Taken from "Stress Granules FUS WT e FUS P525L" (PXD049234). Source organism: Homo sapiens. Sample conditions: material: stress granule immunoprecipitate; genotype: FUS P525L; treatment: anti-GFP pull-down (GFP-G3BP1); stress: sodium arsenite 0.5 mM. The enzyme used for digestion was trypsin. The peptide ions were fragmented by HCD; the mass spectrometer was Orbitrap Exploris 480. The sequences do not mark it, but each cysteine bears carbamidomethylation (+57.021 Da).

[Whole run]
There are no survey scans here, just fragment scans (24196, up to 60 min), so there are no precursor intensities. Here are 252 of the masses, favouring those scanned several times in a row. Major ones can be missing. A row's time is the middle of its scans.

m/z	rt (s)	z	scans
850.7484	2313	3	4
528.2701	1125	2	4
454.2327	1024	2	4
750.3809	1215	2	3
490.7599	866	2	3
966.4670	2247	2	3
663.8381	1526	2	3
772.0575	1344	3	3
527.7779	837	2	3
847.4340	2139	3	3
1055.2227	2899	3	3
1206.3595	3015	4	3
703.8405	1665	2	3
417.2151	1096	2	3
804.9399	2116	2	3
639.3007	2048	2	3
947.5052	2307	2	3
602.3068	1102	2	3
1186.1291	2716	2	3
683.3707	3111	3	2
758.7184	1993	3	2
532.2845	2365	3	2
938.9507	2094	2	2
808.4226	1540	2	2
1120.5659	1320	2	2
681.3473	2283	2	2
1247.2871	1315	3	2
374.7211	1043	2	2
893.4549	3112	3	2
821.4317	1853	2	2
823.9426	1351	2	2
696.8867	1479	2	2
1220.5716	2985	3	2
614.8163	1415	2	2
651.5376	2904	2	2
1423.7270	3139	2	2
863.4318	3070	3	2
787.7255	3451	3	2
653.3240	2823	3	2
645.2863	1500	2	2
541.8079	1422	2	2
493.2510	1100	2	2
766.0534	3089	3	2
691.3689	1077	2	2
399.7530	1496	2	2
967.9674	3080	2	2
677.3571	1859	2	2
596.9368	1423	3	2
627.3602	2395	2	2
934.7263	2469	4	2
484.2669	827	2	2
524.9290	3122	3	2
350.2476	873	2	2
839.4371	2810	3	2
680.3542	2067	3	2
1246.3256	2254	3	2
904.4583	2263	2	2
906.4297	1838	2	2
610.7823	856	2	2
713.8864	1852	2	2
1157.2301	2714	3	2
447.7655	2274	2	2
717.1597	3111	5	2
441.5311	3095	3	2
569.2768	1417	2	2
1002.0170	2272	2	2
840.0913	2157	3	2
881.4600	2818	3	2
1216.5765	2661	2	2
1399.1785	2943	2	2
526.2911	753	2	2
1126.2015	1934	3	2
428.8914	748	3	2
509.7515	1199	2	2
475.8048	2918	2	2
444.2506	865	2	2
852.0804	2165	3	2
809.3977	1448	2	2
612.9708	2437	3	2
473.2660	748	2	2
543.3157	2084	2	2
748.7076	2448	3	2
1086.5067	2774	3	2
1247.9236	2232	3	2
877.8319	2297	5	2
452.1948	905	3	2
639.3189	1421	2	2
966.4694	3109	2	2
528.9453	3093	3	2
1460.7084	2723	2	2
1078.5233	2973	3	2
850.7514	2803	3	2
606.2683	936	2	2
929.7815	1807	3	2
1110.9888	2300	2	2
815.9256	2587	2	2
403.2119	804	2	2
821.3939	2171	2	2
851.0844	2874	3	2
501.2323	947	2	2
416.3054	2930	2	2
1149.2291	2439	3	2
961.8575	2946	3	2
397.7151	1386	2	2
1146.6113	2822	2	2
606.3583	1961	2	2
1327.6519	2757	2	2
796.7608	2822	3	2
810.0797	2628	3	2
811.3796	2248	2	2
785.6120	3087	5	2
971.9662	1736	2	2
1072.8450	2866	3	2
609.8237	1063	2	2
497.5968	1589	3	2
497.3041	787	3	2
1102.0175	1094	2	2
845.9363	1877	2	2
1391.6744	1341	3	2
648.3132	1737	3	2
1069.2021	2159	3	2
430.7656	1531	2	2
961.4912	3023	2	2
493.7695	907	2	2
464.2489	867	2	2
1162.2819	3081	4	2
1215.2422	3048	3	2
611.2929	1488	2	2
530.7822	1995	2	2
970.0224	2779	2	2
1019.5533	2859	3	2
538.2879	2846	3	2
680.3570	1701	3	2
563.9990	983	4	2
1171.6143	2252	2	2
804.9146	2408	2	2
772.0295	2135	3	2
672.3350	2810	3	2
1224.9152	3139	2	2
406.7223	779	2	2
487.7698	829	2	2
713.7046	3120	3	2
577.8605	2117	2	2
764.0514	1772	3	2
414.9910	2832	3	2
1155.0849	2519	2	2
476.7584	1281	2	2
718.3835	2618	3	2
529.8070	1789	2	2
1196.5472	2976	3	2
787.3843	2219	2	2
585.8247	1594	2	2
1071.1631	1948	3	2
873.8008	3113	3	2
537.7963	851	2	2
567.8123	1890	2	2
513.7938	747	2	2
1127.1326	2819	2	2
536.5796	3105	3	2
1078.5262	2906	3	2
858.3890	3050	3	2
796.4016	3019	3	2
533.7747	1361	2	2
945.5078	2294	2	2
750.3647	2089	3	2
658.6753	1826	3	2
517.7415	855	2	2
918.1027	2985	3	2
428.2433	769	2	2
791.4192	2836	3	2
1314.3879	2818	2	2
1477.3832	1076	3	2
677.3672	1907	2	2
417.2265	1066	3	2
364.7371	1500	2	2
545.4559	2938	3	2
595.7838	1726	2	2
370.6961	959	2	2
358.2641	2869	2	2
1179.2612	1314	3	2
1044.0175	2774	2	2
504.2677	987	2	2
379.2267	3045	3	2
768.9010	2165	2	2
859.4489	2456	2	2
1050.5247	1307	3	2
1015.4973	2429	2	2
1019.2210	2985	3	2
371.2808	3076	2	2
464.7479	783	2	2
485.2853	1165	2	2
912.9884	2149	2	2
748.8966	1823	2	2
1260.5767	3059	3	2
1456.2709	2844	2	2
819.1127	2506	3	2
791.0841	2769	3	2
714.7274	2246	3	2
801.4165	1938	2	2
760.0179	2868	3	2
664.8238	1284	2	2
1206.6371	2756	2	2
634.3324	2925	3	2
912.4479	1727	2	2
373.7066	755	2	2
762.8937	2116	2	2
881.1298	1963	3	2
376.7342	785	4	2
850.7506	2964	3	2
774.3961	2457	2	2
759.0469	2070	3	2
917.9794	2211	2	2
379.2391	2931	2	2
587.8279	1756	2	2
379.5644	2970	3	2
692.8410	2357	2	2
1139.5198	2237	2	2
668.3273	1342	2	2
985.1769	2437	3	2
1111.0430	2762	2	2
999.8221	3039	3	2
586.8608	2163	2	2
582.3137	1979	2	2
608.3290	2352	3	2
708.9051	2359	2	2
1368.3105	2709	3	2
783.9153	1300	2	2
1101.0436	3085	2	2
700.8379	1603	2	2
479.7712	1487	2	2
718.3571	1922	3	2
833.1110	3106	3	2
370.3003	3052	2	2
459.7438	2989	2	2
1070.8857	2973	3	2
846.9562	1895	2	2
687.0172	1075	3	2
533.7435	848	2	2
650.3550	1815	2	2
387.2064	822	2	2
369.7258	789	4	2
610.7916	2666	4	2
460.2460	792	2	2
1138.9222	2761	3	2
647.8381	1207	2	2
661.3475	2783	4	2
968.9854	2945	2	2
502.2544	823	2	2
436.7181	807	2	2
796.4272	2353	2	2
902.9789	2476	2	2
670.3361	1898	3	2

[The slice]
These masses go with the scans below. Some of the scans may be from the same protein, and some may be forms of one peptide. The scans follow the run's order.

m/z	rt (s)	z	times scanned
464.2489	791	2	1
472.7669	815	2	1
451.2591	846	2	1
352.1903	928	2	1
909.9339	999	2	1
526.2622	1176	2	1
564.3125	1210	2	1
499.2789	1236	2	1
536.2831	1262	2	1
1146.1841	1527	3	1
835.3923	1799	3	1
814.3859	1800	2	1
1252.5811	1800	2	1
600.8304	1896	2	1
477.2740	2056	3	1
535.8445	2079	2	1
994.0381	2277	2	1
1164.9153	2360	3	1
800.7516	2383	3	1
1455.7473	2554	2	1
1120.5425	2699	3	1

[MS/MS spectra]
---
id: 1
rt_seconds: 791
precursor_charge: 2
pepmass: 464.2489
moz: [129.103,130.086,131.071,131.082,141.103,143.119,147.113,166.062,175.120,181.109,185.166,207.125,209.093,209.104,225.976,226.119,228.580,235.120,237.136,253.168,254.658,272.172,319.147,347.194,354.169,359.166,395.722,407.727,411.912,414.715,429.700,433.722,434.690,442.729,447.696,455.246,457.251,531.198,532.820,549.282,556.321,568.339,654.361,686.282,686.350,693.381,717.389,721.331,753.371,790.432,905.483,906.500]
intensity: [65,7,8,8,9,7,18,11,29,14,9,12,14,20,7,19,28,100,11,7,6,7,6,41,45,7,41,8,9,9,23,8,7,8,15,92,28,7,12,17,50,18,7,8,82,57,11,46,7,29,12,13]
Candidate sequences:
* HPHVANPR - 99%
Peak identities:
* 175.120 = y1
* 207.125 = a2
* 235.120 = b2
* 237.136 = int. HV
* 272.172 = y2
* 347.194 = y6++
* 354.169 = b3-H2O
* 395.722 = y7++
* 455.246 = prec-H2O++
* 457.251 = y4
* 556.321 = y5
* 693.381 = y6
* 753.371 = b7
* 790.432 = y7

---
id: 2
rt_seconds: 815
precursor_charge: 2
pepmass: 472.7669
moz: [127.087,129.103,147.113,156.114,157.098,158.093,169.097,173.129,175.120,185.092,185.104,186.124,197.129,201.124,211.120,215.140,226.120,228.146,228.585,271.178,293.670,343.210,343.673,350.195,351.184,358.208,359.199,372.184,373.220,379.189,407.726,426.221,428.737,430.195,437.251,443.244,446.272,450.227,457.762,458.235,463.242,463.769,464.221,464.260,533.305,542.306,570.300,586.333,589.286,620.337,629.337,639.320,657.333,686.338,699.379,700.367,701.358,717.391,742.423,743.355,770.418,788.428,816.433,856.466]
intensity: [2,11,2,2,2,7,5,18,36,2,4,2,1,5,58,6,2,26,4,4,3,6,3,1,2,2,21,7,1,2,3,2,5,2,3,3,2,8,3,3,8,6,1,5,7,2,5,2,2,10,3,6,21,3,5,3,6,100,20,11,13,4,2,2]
Candidate sequences:
* ARPSSASIR - 99%
Peak identities:
* 157.098 = int. PS-CO
* 158.093 = y1-NH3
* 173.129 = int. SI-CO
* 175.120 = y1
* 185.092 = int. PS
* 201.124 = int. SI
* 211.120 = b2-NH3
* 228.146 = b2
* 271.178 = y2-NH3
* 350.195 = y7-H2O++
* 358.208 = y3-NH3
* 359.199 = y7++
* 428.737 = y8-NH3++
* 430.195 = int. PSSAS
* 437.251 = y8++
* 446.272 = y4
* 464.260 = prec-NH3++
* 533.305 = y5
* 542.306 = a6
* 570.300 = b6
* 620.337 = y6
* 629.337 = a7
* 639.320 = b7-H2O
* 657.333 = b7
* 699.379 = y7-H2O
* 700.367 = y7-NH3
* 717.391 = y7
* 742.423 = a8
* 770.418 = b8
* 856.466 = y8-NH3

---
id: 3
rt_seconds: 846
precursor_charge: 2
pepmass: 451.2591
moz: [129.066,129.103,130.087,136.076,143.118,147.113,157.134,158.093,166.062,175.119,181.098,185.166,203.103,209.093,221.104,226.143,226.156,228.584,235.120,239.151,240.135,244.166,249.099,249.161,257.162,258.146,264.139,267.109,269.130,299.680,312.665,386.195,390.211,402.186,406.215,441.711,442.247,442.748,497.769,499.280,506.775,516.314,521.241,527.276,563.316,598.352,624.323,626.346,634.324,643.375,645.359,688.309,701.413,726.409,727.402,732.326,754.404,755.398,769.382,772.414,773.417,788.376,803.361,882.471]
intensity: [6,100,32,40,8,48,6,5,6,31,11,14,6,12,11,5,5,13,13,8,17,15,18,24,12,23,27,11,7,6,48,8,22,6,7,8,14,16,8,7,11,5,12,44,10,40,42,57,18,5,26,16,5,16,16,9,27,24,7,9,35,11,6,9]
Candidate sequences:
* KQEEVLR - 95%
Peak identities:
* 158.093 = y1-NH3
* 175.119 = y1
* 239.151 = b2-H2O
* 240.135 = b2-NH3
* 257.162 = b2
* 442.748 = prec-NH3++
* 516.314 = y4
* 645.359 = y5
* 727.402 = b6
* 773.417 = y6

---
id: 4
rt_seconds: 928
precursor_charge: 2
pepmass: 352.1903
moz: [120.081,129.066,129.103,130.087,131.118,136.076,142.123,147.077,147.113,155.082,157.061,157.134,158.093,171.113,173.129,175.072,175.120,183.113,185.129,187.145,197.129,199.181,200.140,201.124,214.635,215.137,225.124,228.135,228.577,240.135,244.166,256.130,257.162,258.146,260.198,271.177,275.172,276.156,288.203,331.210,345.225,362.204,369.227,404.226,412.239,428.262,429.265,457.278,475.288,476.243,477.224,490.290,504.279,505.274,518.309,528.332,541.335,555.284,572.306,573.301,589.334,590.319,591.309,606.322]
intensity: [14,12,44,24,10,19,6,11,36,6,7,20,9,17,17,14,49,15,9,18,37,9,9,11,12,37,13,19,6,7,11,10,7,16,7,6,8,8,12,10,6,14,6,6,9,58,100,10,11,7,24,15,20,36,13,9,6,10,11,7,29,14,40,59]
Candidate sequences:
* AGASELR - 35%
Peak identities:
* 129.066 = b2
* 158.093 = y1-NH3
* 175.120 = y1
* 271.177 = y2-NH3
* 288.203 = y2
* 504.279 = y4

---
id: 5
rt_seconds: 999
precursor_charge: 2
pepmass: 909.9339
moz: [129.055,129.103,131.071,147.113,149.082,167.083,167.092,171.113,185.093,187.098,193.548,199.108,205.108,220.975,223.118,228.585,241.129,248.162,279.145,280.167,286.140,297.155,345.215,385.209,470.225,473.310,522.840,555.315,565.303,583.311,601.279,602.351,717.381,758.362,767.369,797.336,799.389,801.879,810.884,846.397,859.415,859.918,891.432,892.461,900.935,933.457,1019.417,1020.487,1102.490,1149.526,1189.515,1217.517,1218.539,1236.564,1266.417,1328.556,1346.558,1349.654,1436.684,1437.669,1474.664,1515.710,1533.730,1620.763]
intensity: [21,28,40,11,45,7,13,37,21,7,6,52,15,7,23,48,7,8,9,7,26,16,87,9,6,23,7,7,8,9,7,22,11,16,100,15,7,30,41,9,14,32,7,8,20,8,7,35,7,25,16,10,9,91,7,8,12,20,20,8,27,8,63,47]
Candidate sequences:
* TPSPSLSESSEDEKPTK - 99%
Peak identities:
* 129.103 = y1-H2O
* 147.113 = y1
* 167.083 = int. PS-H2O
* 171.113 = a2
* 185.093 = int. PS
* 199.108 = b2
* 248.162 = y2
* 286.140 = b3
* 345.215 = y3
* 385.209 = int. SPSL
* 470.225 = b5
* 473.310 = y4
* 555.315 = a6
* 565.303 = b6-H2O
* 583.311 = b6
* 602.351 = y5
* 717.381 = y6
* 758.362 = y14-H2O++
* 767.369 = y14++
* 799.389 = b8
* 801.879 = y15-H2O++
* 810.884 = y15++
* 859.415 = y16++
* 900.935 = prec-H2O++
* 933.457 = y8
* 1020.487 = y9
* 1102.490 = b11
* 1149.526 = y10
* 1217.517 = b12
* 1218.539 = y11-H2O
* 1236.564 = y11
* 1328.556 = b13-H2O
* 1346.558 = b13
* 1349.654 = y12
* 1436.684 = y13
* 1474.664 = b14
* 1515.710 = y14-H2O
* 1533.730 = y14
* 1620.763 = y15

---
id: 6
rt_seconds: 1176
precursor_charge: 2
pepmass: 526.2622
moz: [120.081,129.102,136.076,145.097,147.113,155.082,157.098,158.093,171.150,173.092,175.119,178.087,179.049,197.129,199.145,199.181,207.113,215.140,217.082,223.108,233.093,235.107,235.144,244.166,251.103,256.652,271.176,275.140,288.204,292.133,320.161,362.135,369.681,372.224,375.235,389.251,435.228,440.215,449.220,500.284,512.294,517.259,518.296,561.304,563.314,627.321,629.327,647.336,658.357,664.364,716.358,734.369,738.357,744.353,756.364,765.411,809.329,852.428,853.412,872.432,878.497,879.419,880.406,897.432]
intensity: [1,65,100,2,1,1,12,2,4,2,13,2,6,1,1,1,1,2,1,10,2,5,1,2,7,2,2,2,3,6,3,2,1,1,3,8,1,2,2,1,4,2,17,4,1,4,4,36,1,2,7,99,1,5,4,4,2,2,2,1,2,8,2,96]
Candidate sequences:
* [Gln->pyro-Glu]-QALEDHSIR - 90%
Peak identities:
* 155.082 = a2
* 158.093 = y1-NH3
* 175.119 = y1
* 256.652 = y4++
* 271.176 = y2-NH3
* 288.204 = y2
* 369.681 = y6-H2O++
* 375.235 = y3
* 435.228 = y7++
* 512.294 = y4
* 517.259 = prec-H2O++
* 627.321 = y5
* 738.357 = y6-H2O
* 756.364 = y6
* 852.428 = y7-NH3

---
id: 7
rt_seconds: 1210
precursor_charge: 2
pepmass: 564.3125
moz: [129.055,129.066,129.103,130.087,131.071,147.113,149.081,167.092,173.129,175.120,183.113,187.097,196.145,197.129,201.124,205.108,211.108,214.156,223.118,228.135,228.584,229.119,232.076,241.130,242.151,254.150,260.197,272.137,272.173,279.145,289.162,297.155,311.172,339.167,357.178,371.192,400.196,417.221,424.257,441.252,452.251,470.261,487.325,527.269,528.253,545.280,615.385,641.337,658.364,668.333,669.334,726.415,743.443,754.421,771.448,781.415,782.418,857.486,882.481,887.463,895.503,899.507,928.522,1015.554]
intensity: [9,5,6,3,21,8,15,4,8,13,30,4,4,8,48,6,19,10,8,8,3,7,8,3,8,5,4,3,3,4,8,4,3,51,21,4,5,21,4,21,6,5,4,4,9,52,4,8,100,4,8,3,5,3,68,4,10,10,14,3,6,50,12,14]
Candidate sequences:
* EVQILQQNR - 99%
Peak identities:
* 175.120 = y1
* 201.124 = a2
* 211.108 = b2-H2O
* 214.156 = int. QI-CO
* 228.135 = int. VQ
* 229.119 = b2
* 242.151 = int. QI
* 272.137 = y2-NH3
* 289.162 = y2
* 339.167 = b3-H2O
* 357.178 = b3
* 400.196 = y3-NH3
* 417.221 = y3
* 452.251 = b4-H2O
* 470.261 = b4
* 527.269 = y4-H2O
* 528.253 = y4-NH3
* 545.280 = y4
* 641.337 = y5-NH3
* 658.364 = y5
* 754.421 = y6-NH3
* 771.448 = y6
* 882.481 = y7-NH3
* 899.507 = y7

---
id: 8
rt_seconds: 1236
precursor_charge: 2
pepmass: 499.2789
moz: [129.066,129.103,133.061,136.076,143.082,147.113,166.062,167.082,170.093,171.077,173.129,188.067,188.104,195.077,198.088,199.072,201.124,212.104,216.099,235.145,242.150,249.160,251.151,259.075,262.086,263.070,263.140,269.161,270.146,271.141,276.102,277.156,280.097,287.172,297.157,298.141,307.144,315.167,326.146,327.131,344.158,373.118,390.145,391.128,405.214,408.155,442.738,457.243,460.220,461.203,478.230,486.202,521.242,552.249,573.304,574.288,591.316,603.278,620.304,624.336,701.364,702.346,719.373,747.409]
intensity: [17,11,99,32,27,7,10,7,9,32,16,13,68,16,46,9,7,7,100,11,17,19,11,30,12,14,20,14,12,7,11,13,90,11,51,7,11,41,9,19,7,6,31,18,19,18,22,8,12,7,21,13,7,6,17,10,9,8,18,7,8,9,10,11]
Candidate sequences:
* IHDLLVCK - 90%
Peak identities:
* 129.103 = y1-H2O
* 147.113 = y1
* 251.151 = b2
* 307.144 = y2
* 442.738 = y7++
* 747.409 = y6

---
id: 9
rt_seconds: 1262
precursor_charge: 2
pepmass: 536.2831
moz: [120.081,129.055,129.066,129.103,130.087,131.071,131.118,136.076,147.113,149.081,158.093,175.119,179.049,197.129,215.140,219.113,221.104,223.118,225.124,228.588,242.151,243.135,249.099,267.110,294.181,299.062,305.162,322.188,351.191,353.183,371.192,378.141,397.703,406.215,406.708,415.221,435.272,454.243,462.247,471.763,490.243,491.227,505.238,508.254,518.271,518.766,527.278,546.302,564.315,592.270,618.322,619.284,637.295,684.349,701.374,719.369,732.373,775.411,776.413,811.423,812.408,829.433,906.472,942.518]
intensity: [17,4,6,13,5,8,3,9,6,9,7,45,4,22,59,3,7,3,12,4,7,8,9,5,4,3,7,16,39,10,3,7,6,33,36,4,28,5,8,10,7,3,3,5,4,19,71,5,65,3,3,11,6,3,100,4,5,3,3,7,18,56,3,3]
Candidate sequences:
* ELQHELFR - 99%
Peak identities:
* 120.081 = immonium F
* 158.093 = y1-NH3
* 175.119 = y1
* 215.140 = a2
* 225.124 = b2-H2O
* 242.151 = int. LQ
* 243.135 = b2
* 249.099 = int. HE-H2O
* 267.110 = int. HE
* 305.162 = y2-NH3
* 322.188 = y2
* 351.191 = y5++
* 353.183 = b3-H2O
* 371.192 = b3
* 406.215 = y6-H2O++
* 406.708 = y6-NH3++
* 415.221 = y6++
* 435.272 = y3
* 471.763 = y7++
* 490.243 = b4-H2O
* 491.227 = b4-NH3
* 508.254 = b4
* 527.278 = prec-H2O++
* 546.302 = y4-H2O
* 564.315 = y4
* 619.284 = b5-H2O
* 637.295 = b5
* 684.349 = y5-NH3
* 701.374 = y5
* 732.373 = b6-H2O
* 811.423 = y6-H2O
* 812.408 = y6-NH3
* 829.433 = y6
* 942.518 = y7

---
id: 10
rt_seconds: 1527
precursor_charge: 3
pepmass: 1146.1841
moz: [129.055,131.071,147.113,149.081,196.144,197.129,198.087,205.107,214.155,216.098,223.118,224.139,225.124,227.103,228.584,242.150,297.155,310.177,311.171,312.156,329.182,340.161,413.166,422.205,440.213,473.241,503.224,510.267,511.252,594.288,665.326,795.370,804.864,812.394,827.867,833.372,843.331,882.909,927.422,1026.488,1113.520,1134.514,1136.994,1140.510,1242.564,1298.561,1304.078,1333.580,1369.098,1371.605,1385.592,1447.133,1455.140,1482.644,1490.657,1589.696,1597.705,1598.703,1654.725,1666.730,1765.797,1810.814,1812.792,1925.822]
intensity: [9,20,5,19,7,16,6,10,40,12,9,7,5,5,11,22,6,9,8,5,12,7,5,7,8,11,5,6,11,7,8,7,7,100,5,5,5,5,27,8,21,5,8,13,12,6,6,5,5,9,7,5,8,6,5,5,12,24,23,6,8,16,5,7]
Candidate sequences:
* QLSQATAAATNHTTDN[Deamidated]GVGPEEESVDPNQYYK - 75%
* QLSQATAAATN[Deamidated]HTTDNGVGPEEESVDPNQYYK - 15%
Peak identities (first sequence):
* 147.113 = y1
* 198.087 = int. SQ-H2O
* 214.155 = a2
* 216.098 = int. SQ
* 224.139 = b2-H2O
* 225.124 = b2-NH3
* 227.103 = int. PE
* 242.150 = b2
* 310.177 = y2
* 311.171 = b3-H2O
* 312.156 = b3-NH3
* 329.182 = b3
* 340.161 = int. HTT
* 413.166 = int. GPEE
* 440.213 = b4-NH3
* 473.241 = y3
* 503.224 = int. PNQY
* 510.267 = b5-H2O
* 511.252 = b5-NH3
* 795.370 = y6-NH3
* 804.864 = b16-H2O++
* 812.394 = y6
* 827.867 = y14++
* 833.372 = b17-H2O++
* 882.909 = b18-H2O++
* 927.422 = y7
* 1026.488 = y8
* 1113.520 = y9
* 1140.510 = prec-NH3+++
* 1242.564 = y10
* 1304.078 = b26-H2O++
* 1333.580 = y24++
* 1369.098 = y25++
* 1371.605 = y11
* 1455.140 = y27++
* 1490.657 = y28++
* 1589.696 = y30-NH3++
* 1597.705 = y13
* 1654.725 = y14
* 1666.730 = b17-NH3
* 1765.797 = b18-NH3
* 1810.814 = y16

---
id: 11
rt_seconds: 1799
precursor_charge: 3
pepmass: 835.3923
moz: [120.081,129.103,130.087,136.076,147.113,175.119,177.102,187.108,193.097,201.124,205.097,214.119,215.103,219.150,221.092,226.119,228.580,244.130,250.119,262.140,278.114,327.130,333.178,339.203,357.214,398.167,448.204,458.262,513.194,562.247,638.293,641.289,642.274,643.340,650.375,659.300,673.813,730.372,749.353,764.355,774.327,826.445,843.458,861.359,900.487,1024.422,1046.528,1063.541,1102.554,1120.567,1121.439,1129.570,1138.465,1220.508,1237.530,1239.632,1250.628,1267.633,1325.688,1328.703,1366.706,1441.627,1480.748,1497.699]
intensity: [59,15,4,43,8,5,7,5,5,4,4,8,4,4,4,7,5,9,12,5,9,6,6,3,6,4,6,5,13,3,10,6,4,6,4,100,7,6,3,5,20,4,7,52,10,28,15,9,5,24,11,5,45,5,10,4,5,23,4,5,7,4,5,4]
Candidate sequences:
* DKITGQSLGYGFVNYSDPNDADK - 99%
Peak identities:
* 120.081 = immonium F
* 129.103 = y1-H2O
* 130.087 = y1-NH3
* 136.076 = immonium Y
* 147.113 = y1
* 177.102 = int. GF-CO
* 193.097 = int. GY-CO
* 201.124 = int. SL
* 205.097 = int. GF
* 214.119 = int. VN
* 221.092 = int. GY
* 226.119 = b2-H2O
* 244.130 = b2
* 250.119 = int. NY-CO
* 262.140 = y2
* 278.114 = int. NY
* 327.130 = int. DPN
* 333.178 = y3
* 339.203 = b3-H2O
* 357.214 = b3
* 398.167 = int. PNDA
* 448.204 = y4
* 458.262 = b4
* 513.194 = int. PNDAD
* 562.247 = y5
* 641.289 = y6-H2O
* 642.274 = y6-NH3
* 643.340 = b6
* 659.300 = y6
* 730.372 = b7
* 774.327 = y7
* 843.458 = b8
* 861.359 = y8
* 900.487 = b9
* 1024.422 = y9
* 1063.541 = b10
* 1102.554 = b11-H2O
* 1120.567 = b11
* 1121.439 = y10-NH3
* 1138.465 = y10
* 1220.508 = y11-NH3
* 1237.530 = y11
* 1239.632 = a12
* 1267.633 = b12
* 1366.706 = b13
* 1441.627 = y13
* 1480.748 = b14

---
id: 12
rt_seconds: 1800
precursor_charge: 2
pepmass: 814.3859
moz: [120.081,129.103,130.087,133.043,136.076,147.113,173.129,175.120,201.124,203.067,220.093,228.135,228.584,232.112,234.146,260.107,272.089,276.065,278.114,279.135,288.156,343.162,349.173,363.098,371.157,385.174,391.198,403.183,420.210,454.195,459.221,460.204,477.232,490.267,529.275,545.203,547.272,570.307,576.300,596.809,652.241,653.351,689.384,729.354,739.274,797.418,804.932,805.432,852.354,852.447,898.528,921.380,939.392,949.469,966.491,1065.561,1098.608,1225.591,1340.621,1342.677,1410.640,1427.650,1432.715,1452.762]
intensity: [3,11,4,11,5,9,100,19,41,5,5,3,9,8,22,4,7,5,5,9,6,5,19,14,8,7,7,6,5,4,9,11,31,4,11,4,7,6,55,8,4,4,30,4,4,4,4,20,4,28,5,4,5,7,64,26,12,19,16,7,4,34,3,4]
Candidate sequences:
* SLSDCVNYIVQDSK - 99%
Peak identities:
* 129.103 = y1-H2O
* 130.087 = y1-NH3
* 133.043 = immonium C(cam)
* 136.076 = immonium Y
* 147.113 = y1
* 173.129 = a2
* 201.124 = b2
* 203.067 = int. SD
* 228.135 = int. VQ
* 232.112 = int. CV-CO
* 234.146 = y2
* 260.107 = int. CV
* 276.065 = int. DC
* 278.114 = int. NY
* 288.156 = b3
* 343.162 = int. VQD
* 349.173 = y3
* 363.098 = int. SDC
* 385.174 = b4-H2O
* 391.198 = int. NYI
* 403.183 = b4
* 459.221 = y4-H2O
* 460.204 = y4-NH3
* 477.232 = y4
* 490.267 = int. VNYI
* 545.203 = b5-H2O
* 576.300 = y5
* 689.384 = y6
* 852.447 = y7
* 921.380 = b8-H2O
* 939.392 = b8
* 949.469 = y8-NH3
* 966.491 = y8
* 1065.561 = y9
* 1225.591 = y10
* 1340.621 = y11
* 1427.650 = y12

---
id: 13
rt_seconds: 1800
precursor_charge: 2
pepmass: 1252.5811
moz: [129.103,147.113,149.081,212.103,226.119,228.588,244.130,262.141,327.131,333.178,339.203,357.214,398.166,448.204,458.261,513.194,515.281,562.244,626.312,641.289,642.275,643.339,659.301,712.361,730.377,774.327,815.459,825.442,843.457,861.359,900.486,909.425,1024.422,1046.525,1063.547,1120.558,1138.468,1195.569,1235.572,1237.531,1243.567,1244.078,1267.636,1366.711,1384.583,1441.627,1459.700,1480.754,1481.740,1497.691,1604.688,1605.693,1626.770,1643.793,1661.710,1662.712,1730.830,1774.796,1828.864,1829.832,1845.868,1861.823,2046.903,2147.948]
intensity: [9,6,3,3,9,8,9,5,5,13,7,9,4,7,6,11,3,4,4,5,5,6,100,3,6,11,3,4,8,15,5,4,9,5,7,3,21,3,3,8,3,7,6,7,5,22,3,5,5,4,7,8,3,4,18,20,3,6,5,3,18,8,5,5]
Same neutral mass as scan 11, in a different charge state and at about the same time. Shared peaks include that scan's y5, y6, y7, y8, y9, y10, y11 and y13.
Candidate sequences:
* DKITGQSLGYGFVNYSDPNDADK - 99%
Peak identities:
* 129.103 = y1-H2O
* 147.113 = y1
* 212.103 = int. PN
* 226.119 = b2-H2O
* 244.130 = b2
* 262.141 = y2
* 327.131 = int. DPN
* 333.178 = y3
* 339.203 = b3-H2O
* 357.214 = b3
* 398.166 = int. PNDA
* 448.204 = y4
* 458.261 = b4
* 513.194 = int. PNDAD
* 515.281 = b5
* 562.244 = y5
* 626.312 = b6-NH3
* 641.289 = y6-H2O
* 642.275 = y6-NH3
* 643.339 = b6
* 659.301 = y6
* 712.361 = b7-H2O
* 730.377 = b7
* 774.327 = y7
* 815.459 = a8
* 825.442 = b8-H2O
* 843.457 = b8
* 861.359 = y8
* 900.486 = b9
* 1024.422 = y9
* 1046.525 = b10-NH3
* 1063.547 = b10
* 1120.558 = b11
* 1138.468 = y10
* 1237.531 = y11
* 1243.567 = prec-H2O++
* 1244.078 = prec-NH3++
* 1267.636 = b12
* 1366.711 = b13
* 1441.627 = y13
* 1480.754 = b14
* 1604.688 = y14
* 1605.693 = y14 iso1
* 1626.770 = b15-NH3
* 1643.793 = b15
* 1661.710 = y15
* 1662.712 = y15 iso1
* 1730.830 = b16
* 1774.796 = y16
* 1845.868 = b17
* 1861.823 = y17
* 2046.903 = y19
* 2147.948 = y20

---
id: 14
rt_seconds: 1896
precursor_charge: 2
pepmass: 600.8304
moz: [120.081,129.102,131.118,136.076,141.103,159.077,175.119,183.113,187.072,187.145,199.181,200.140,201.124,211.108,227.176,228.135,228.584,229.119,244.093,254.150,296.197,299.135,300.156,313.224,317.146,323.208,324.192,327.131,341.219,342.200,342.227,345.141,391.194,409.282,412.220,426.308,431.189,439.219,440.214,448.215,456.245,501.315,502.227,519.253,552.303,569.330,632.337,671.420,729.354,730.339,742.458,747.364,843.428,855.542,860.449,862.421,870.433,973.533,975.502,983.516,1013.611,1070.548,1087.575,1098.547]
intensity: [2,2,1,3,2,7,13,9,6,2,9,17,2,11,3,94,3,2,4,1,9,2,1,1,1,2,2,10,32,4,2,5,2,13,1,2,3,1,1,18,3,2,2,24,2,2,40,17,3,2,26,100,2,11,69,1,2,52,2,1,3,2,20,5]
Candidate sequences:
* INLIDLAGSER - 99%
Peak identities:
* 175.119 = y1
* 199.181 = int. LI-CO
* 200.140 = a2
* 201.124 = int. ID-CO
* 211.108 = b2-NH3
* 227.176 = int. LI
* 228.135 = b2
* 229.119 = int. ID
* 300.156 = int. DLA
* 313.224 = a3
* 323.208 = b3-H2O
* 324.192 = b3-NH3
* 341.219 = b3
* 345.141 = int. AGSE
* 391.194 = y3
* 431.189 = y4-NH3
* 448.215 = y4
* 456.245 = int. NLID
* 502.227 = y5-NH3
* 519.253 = y5
* 552.303 = b5-NH3
* 569.330 = b5
* 632.337 = y6
* 729.354 = y7-H2O
* 730.339 = y7-NH3
* 747.364 = y7
* 843.428 = y8-NH3
* 860.449 = y8
* 973.533 = y9
* 1070.548 = y10-NH3
* 1087.575 = y10

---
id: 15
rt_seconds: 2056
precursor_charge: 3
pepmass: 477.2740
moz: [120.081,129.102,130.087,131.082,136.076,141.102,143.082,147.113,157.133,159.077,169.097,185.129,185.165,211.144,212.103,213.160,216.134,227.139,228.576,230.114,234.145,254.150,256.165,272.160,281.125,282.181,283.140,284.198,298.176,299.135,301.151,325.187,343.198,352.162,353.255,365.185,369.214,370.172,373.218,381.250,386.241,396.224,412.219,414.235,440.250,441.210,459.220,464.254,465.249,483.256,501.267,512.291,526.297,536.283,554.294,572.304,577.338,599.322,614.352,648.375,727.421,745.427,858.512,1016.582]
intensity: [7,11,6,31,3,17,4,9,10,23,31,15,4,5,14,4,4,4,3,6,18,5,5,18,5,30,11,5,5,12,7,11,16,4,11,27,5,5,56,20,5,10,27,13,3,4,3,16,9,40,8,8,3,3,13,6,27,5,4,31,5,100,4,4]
Candidate sequences:
* SALAASALPALVMSK - 99%
Peak identities:
* 129.102 = y1-H2O
* 130.087 = y1-NH3
* 131.082 = a2
* 141.102 = int. PA-CO
* 143.082 = int. AA
* 147.113 = y1
* 157.133 = int. AL-CO
* 159.077 = b2
* 169.097 = int. PA
* 185.129 = int. AL
* 185.165 = int. LV-CO
* 211.144 = int. LP
* 212.103 = int. AAS-H2O
* 213.160 = int. LV
* 216.134 = y2-H2O
* 230.114 = int. AAS
* 234.145 = y2
* 254.150 = b3-H2O
* 256.165 = int. ALA
* 272.160 = b3
* 282.181 = int. ALP
* 284.198 = int. ALV
* 301.151 = int. AASA
* 325.187 = b4-H2O
* 343.198 = b4
* 365.185 = y3
* 369.214 = int. SALP
* 373.218 = y7++
* 381.250 = int. PALV
* 386.241 = a5
* 396.224 = b5-H2O
* 414.235 = b5
* 464.254 = y4
* 483.256 = b6-H2O
* 501.267 = b6
* 512.291 = int. PALVM
* 554.294 = b7-H2O
* 572.304 = b7
* 577.338 = y5
* 599.322 = int. PALVMS
* 648.375 = y6
* 727.421 = y7-H2O
* 745.427 = y7
* 858.512 = y8
* 1016.582 = y10

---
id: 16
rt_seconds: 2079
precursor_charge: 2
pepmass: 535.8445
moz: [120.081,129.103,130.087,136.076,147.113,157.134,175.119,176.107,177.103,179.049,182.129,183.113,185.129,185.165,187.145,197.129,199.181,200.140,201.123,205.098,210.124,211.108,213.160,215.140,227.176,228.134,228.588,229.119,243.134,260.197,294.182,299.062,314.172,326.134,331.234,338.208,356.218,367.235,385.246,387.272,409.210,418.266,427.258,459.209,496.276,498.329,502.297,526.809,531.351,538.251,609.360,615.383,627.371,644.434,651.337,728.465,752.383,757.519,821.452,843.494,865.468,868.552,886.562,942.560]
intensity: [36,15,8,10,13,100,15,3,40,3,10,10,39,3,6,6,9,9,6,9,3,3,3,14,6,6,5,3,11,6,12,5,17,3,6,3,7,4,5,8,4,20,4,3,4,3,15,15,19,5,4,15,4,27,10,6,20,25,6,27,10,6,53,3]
Candidate sequences:
* AIEIIISALK - 99%
Peak identities:
* 129.103 = y1-H2O
* 130.087 = y1-NH3
* 147.113 = y1
* 157.134 = a2
* 183.113 = int. IS-H2O
* 185.129 = b2
* 199.181 = int. II-CO
* 201.123 = int. IS
* 215.140 = int. IE-CO
* 227.176 = int. II
* 243.134 = int. IE
* 260.197 = y2
* 314.172 = b3
* 331.234 = y3
* 338.208 = int. IEI-H2O
* 356.218 = int. IEI
* 385.246 = int. IISA
* 418.266 = y4
* 427.258 = b4
* 531.351 = y5
* 644.434 = y6
* 757.519 = y7
* 868.552 = y8-H2O
* 886.562 = y8

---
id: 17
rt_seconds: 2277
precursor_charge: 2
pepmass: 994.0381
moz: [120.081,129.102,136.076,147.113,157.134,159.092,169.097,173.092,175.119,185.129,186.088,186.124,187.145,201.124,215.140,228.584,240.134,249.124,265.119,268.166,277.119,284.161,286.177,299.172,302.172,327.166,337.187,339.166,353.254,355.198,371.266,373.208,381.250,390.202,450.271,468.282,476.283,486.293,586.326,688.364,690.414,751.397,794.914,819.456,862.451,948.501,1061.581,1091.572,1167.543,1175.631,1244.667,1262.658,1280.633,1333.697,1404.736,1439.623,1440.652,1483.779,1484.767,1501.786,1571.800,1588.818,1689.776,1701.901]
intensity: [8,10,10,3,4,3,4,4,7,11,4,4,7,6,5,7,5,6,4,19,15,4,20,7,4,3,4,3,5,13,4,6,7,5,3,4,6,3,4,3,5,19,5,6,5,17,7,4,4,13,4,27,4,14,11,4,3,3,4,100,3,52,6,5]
Candidate sequences:
* IATISPAASNIEETLSTLR - 99%
Peak identities:
* 157.134 = a2
* 169.097 = int. PA
* 173.092 = int. AT
* 175.119 = y1
* 185.129 = b2
* 187.145 = int. TI-CO
* 201.124 = int. IS
* 215.140 = int. TI
* 240.134 = int. PAA
* 268.166 = b3-H2O
* 284.161 = int. TIS-H2O
* 286.177 = b3
* 302.172 = int. TIS
* 327.166 = int. SPAA
* 373.208 = int. ATIS
* 381.250 = b4-H2O
* 468.282 = b5-H2O
* 476.283 = y4
* 486.293 = b5
* 690.414 = y6
* 751.397 = y14++
* 794.914 = y15++
* 819.456 = y7
* 948.501 = y8
* 1061.581 = y9
* 1175.631 = y10
* 1262.658 = y11
* 1280.633 = b13-NH3
* 1333.697 = y12
* 1404.736 = y13
* 1483.779 = y14-H2O
* 1484.767 = y14-NH3
* 1501.786 = y14
* 1571.800 = y15-NH3
* 1588.818 = y15
* 1701.901 = y16

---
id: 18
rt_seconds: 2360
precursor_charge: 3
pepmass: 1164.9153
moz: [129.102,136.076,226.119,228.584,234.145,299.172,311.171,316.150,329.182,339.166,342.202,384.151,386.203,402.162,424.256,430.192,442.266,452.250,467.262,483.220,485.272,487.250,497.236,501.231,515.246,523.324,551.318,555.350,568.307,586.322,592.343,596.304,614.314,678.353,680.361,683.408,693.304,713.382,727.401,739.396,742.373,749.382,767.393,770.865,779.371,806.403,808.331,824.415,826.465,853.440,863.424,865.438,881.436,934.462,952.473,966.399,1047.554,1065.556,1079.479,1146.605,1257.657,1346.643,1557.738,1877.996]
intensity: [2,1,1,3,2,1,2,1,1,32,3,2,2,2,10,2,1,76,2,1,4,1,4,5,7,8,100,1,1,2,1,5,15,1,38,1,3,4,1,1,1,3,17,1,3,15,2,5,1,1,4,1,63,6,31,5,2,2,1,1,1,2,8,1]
Candidate sequences:
* VTQILGAMESQVGGGPAGPALPNGPLLGTN[Deamidated]GATDDSK with an M+1 precursor - 90%
Peak identities:
* 129.102 = y1-H2O
* 234.145 = y2
* 311.171 = b3-H2O
* 329.182 = b3
* 424.256 = b4-H2O
* 442.266 = b4
* 555.350 = b5
* 683.408 = b7
* 693.304 = y7
* 770.865 = y16-NH3++
* 779.371 = y16++
* 808.331 = y8
* 966.399 = y10
* 1079.479 = y11
* 1257.657 = b12
* 1346.643 = y14
* 1557.738 = y16

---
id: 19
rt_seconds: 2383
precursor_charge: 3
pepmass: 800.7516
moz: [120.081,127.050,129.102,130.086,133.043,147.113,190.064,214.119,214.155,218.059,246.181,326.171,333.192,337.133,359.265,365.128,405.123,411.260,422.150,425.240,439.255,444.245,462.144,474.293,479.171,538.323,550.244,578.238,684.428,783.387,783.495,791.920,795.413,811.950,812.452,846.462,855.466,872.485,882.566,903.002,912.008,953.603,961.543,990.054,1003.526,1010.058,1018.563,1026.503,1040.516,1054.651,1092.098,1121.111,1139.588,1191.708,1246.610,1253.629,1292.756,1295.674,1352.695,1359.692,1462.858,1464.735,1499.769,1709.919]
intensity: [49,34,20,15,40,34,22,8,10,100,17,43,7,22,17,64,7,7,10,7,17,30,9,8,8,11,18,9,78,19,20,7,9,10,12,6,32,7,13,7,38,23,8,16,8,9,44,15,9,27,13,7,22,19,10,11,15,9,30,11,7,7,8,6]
Candidate sequences:
* CGFGGVLSCGLTHTAVVPLDLVK - 99%
Peak identities:
* 120.081 = immonium F
* 129.102 = y1-H2O
* 130.086 = y1-NH3
* 133.043 = a1
* 147.113 = y1
* 190.064 = a2
* 214.119 = int. GGV
* 218.059 = b2
* 246.181 = y2
* 326.171 = int. PLD
* 337.133 = a3
* 359.265 = y3
* 365.128 = b3
* 422.150 = b4
* 425.240 = int. VPLD
* 439.255 = int. PLDL
* 474.293 = y4
* 479.171 = b5
* 538.323 = int. PLDLV
* 550.244 = a6
* 578.238 = b6
* 684.428 = y6
* 783.495 = y7
* 811.950 = y15++
* 812.452 = y15++ iso1
* 846.462 = y16-H2O++
* 855.466 = y16++
* 882.566 = y8
* 903.002 = y17-H2O++
* 912.008 = y17++
* 953.603 = y9
* 961.543 = y18++
* 990.054 = y19++
* 1010.058 = y20-NH3++
* 1018.563 = y20++
* 1054.651 = y10
* 1092.098 = y21++
* 1191.708 = y11
* 1292.756 = y12
* 1462.858 = y14
* 1709.919 = y16

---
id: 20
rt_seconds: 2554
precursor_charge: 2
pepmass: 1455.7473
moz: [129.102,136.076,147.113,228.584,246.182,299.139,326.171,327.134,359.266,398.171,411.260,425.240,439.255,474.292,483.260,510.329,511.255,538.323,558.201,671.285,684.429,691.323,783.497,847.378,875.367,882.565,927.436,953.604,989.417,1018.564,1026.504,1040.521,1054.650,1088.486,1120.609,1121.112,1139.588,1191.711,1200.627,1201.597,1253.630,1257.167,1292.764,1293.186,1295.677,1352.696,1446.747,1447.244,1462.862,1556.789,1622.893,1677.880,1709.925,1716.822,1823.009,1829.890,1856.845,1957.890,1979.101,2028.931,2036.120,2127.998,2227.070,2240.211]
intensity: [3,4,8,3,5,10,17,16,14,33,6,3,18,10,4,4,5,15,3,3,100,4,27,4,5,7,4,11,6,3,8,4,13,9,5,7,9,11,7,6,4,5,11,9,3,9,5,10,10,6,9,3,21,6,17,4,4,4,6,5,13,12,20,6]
Relative to scan 19, the neutral mass is about 510.25 Da heavier. The peaks in common include scan 19's y8, y9, y10, y11, y12, y14, y16 and y20++. Shifted by that mass: that scan's b3 to 875.367 (b7 here), b5 to 989.417 (b9 here), b6 to 1088.486 (b10 here).
Candidate sequences:
* YYALCGFGGVLSCGLTHTAVVPLDLVK - 99%
Peak identities:
* 129.102 = y1-H2O
* 136.076 = immonium Y
* 147.113 = y1
* 246.182 = y2
* 299.139 = a2
* 326.171 = int. PLD
* 327.134 = b2
* 359.266 = y3
* 398.171 = b3
* 425.240 = int. VPLD
* 439.255 = int. PLDL
* 474.292 = y4
* 483.260 = a4
* 511.255 = b4
* 538.323 = int. PLDLV
* 671.285 = b5
* 684.429 = y6
* 783.497 = y7
* 847.378 = a7
* 875.367 = b7
* 882.565 = y8
* 953.604 = y9
* 989.417 = b9
* 1018.564 = y20++
* 1054.650 = y10
* 1088.486 = b10
* 1120.609 = y22++
* 1121.112 = y22++ iso1
* 1191.711 = y11
* 1200.627 = y23++
* 1257.167 = y24++
* 1292.764 = y12
* 1446.747 = prec-H2O++
* 1447.244 = prec-NH3++
* 1462.862 = y14
* 1622.893 = y15
* 1709.925 = y16
* 1823.009 = y17
* 1856.845 = b17
* 1957.890 = b18
* 1979.101 = y19
* 2028.931 = b19
* 2036.120 = y20
* 2127.998 = b20
* 2227.070 = b21
* 2240.211 = y22

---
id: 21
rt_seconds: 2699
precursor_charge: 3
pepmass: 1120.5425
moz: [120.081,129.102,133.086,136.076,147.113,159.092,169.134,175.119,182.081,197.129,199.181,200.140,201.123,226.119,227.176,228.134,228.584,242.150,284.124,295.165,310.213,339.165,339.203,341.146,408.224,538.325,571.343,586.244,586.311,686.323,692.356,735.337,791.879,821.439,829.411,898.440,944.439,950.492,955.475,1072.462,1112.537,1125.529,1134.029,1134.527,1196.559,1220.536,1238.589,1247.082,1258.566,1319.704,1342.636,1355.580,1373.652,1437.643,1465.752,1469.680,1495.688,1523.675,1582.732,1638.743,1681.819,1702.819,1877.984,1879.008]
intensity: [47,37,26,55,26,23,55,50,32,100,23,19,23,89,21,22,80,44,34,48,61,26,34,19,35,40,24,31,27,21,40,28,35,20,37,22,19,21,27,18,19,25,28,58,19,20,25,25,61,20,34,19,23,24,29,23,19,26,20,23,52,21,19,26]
Candidate sequences:
* AGIMFQMDNHLPNLVNLNEDPQLSEMLLY - 90%
Peak identities:
* 120.081 = immonium F
* 136.076 = immonium Y
* 182.081 = y1
* 242.150 = b3
* 295.165 = y2
* 339.203 = int. PQL
* 341.146 = int. DPQ
* 686.323 = int. PQLSEM
* 735.337 = b13++
* 791.879 = b14++
* 898.440 = b16++
* 1125.529 = b20-NH3++
* 1134.029 = b20++
* 1134.527 = b20++ iso1
* 1258.566 = b11
* 1469.680 = b13
* 1681.819 = b15

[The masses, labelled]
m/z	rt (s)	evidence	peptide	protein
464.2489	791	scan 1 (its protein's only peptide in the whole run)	HPHVANPR	PCID2 (rests on one peptide)
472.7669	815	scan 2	ARPSSASIR	ELAVL3 (or a close relative)
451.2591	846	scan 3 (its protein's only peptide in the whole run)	KQEEVLR	DICER1 (rests on one peptide)
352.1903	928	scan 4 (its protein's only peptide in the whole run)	AGASELR (only a guess)	HSPB2, if the peptide is right (rests on one peptide)
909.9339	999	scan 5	TPSPSLSESSEDEKPTK	RBMX2
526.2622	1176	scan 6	[Gln->pyro-Glu]-QALEDHSIR	KIF14
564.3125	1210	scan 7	EVQILQQNR	KIF14
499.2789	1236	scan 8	IHDLLVCK	KIF14
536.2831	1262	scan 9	ELQHELFR	KIF14
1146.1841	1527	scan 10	QLSQATAAATNHTTDN[Deamidated]GVGPEEESVDPNQYYK (site uncertain)	KARS1
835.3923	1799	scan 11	DKITGQSLGYGFVNYSDPNDADK	ELAVL3
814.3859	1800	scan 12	SLSDCVNYIVQDSK	CHUK
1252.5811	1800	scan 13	DKITGQSLGYGFVNYSDPNDADK	ELAVL3
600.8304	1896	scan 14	INLIDLAGSER	KIF14
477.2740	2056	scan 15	SALAASALPALVMSK	RPL4
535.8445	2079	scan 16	AIEIIISALK	KIF14
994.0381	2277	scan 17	IATISPAASNIEETLSTLR	KIF14
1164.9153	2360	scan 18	VTQILGAMESQVGGGPAGPALPNGPLLGTN[Deamidated]GATDDSK with an M+1 precursor	ELAVL3
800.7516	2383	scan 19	CGFGGVLSCGLTHTAVVPLDLVK	a variant or close relative of SLC25A3
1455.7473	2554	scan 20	YYALCGFGGVLSCGLTHTAVVPLDLVK	a variant or close relative of SLC25A3
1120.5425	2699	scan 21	AGIMFQMDNHLPNLVNLNEDPQLSEMLLY	KIF14

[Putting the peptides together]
- Scans 2, 11, 13 and 18: 3 peptides of ELAV-like protein 3 (ELAVL3, Q14576). These scans cover residues 2-38, 73-95 and 115-123 of its 367 residues. 1 of the peptides could also come from a close relative.
- Scans 6, 7, 8, 9, 14, 16, 17 and 21: 8 peptides of Kinesin-like protein KIF14 (KIF14, Q15058). These scans cover residues 502-509, 599-609, 675-693, 790-818, 1038-1046, 1064-1072, 1438-1445 and 1513-1522 of its 1648 residues.
- Scans 19 and 20: 2 peptides of Solute carrier family 25 member 3 (SLC25A3, Q00325) or of its close relatives.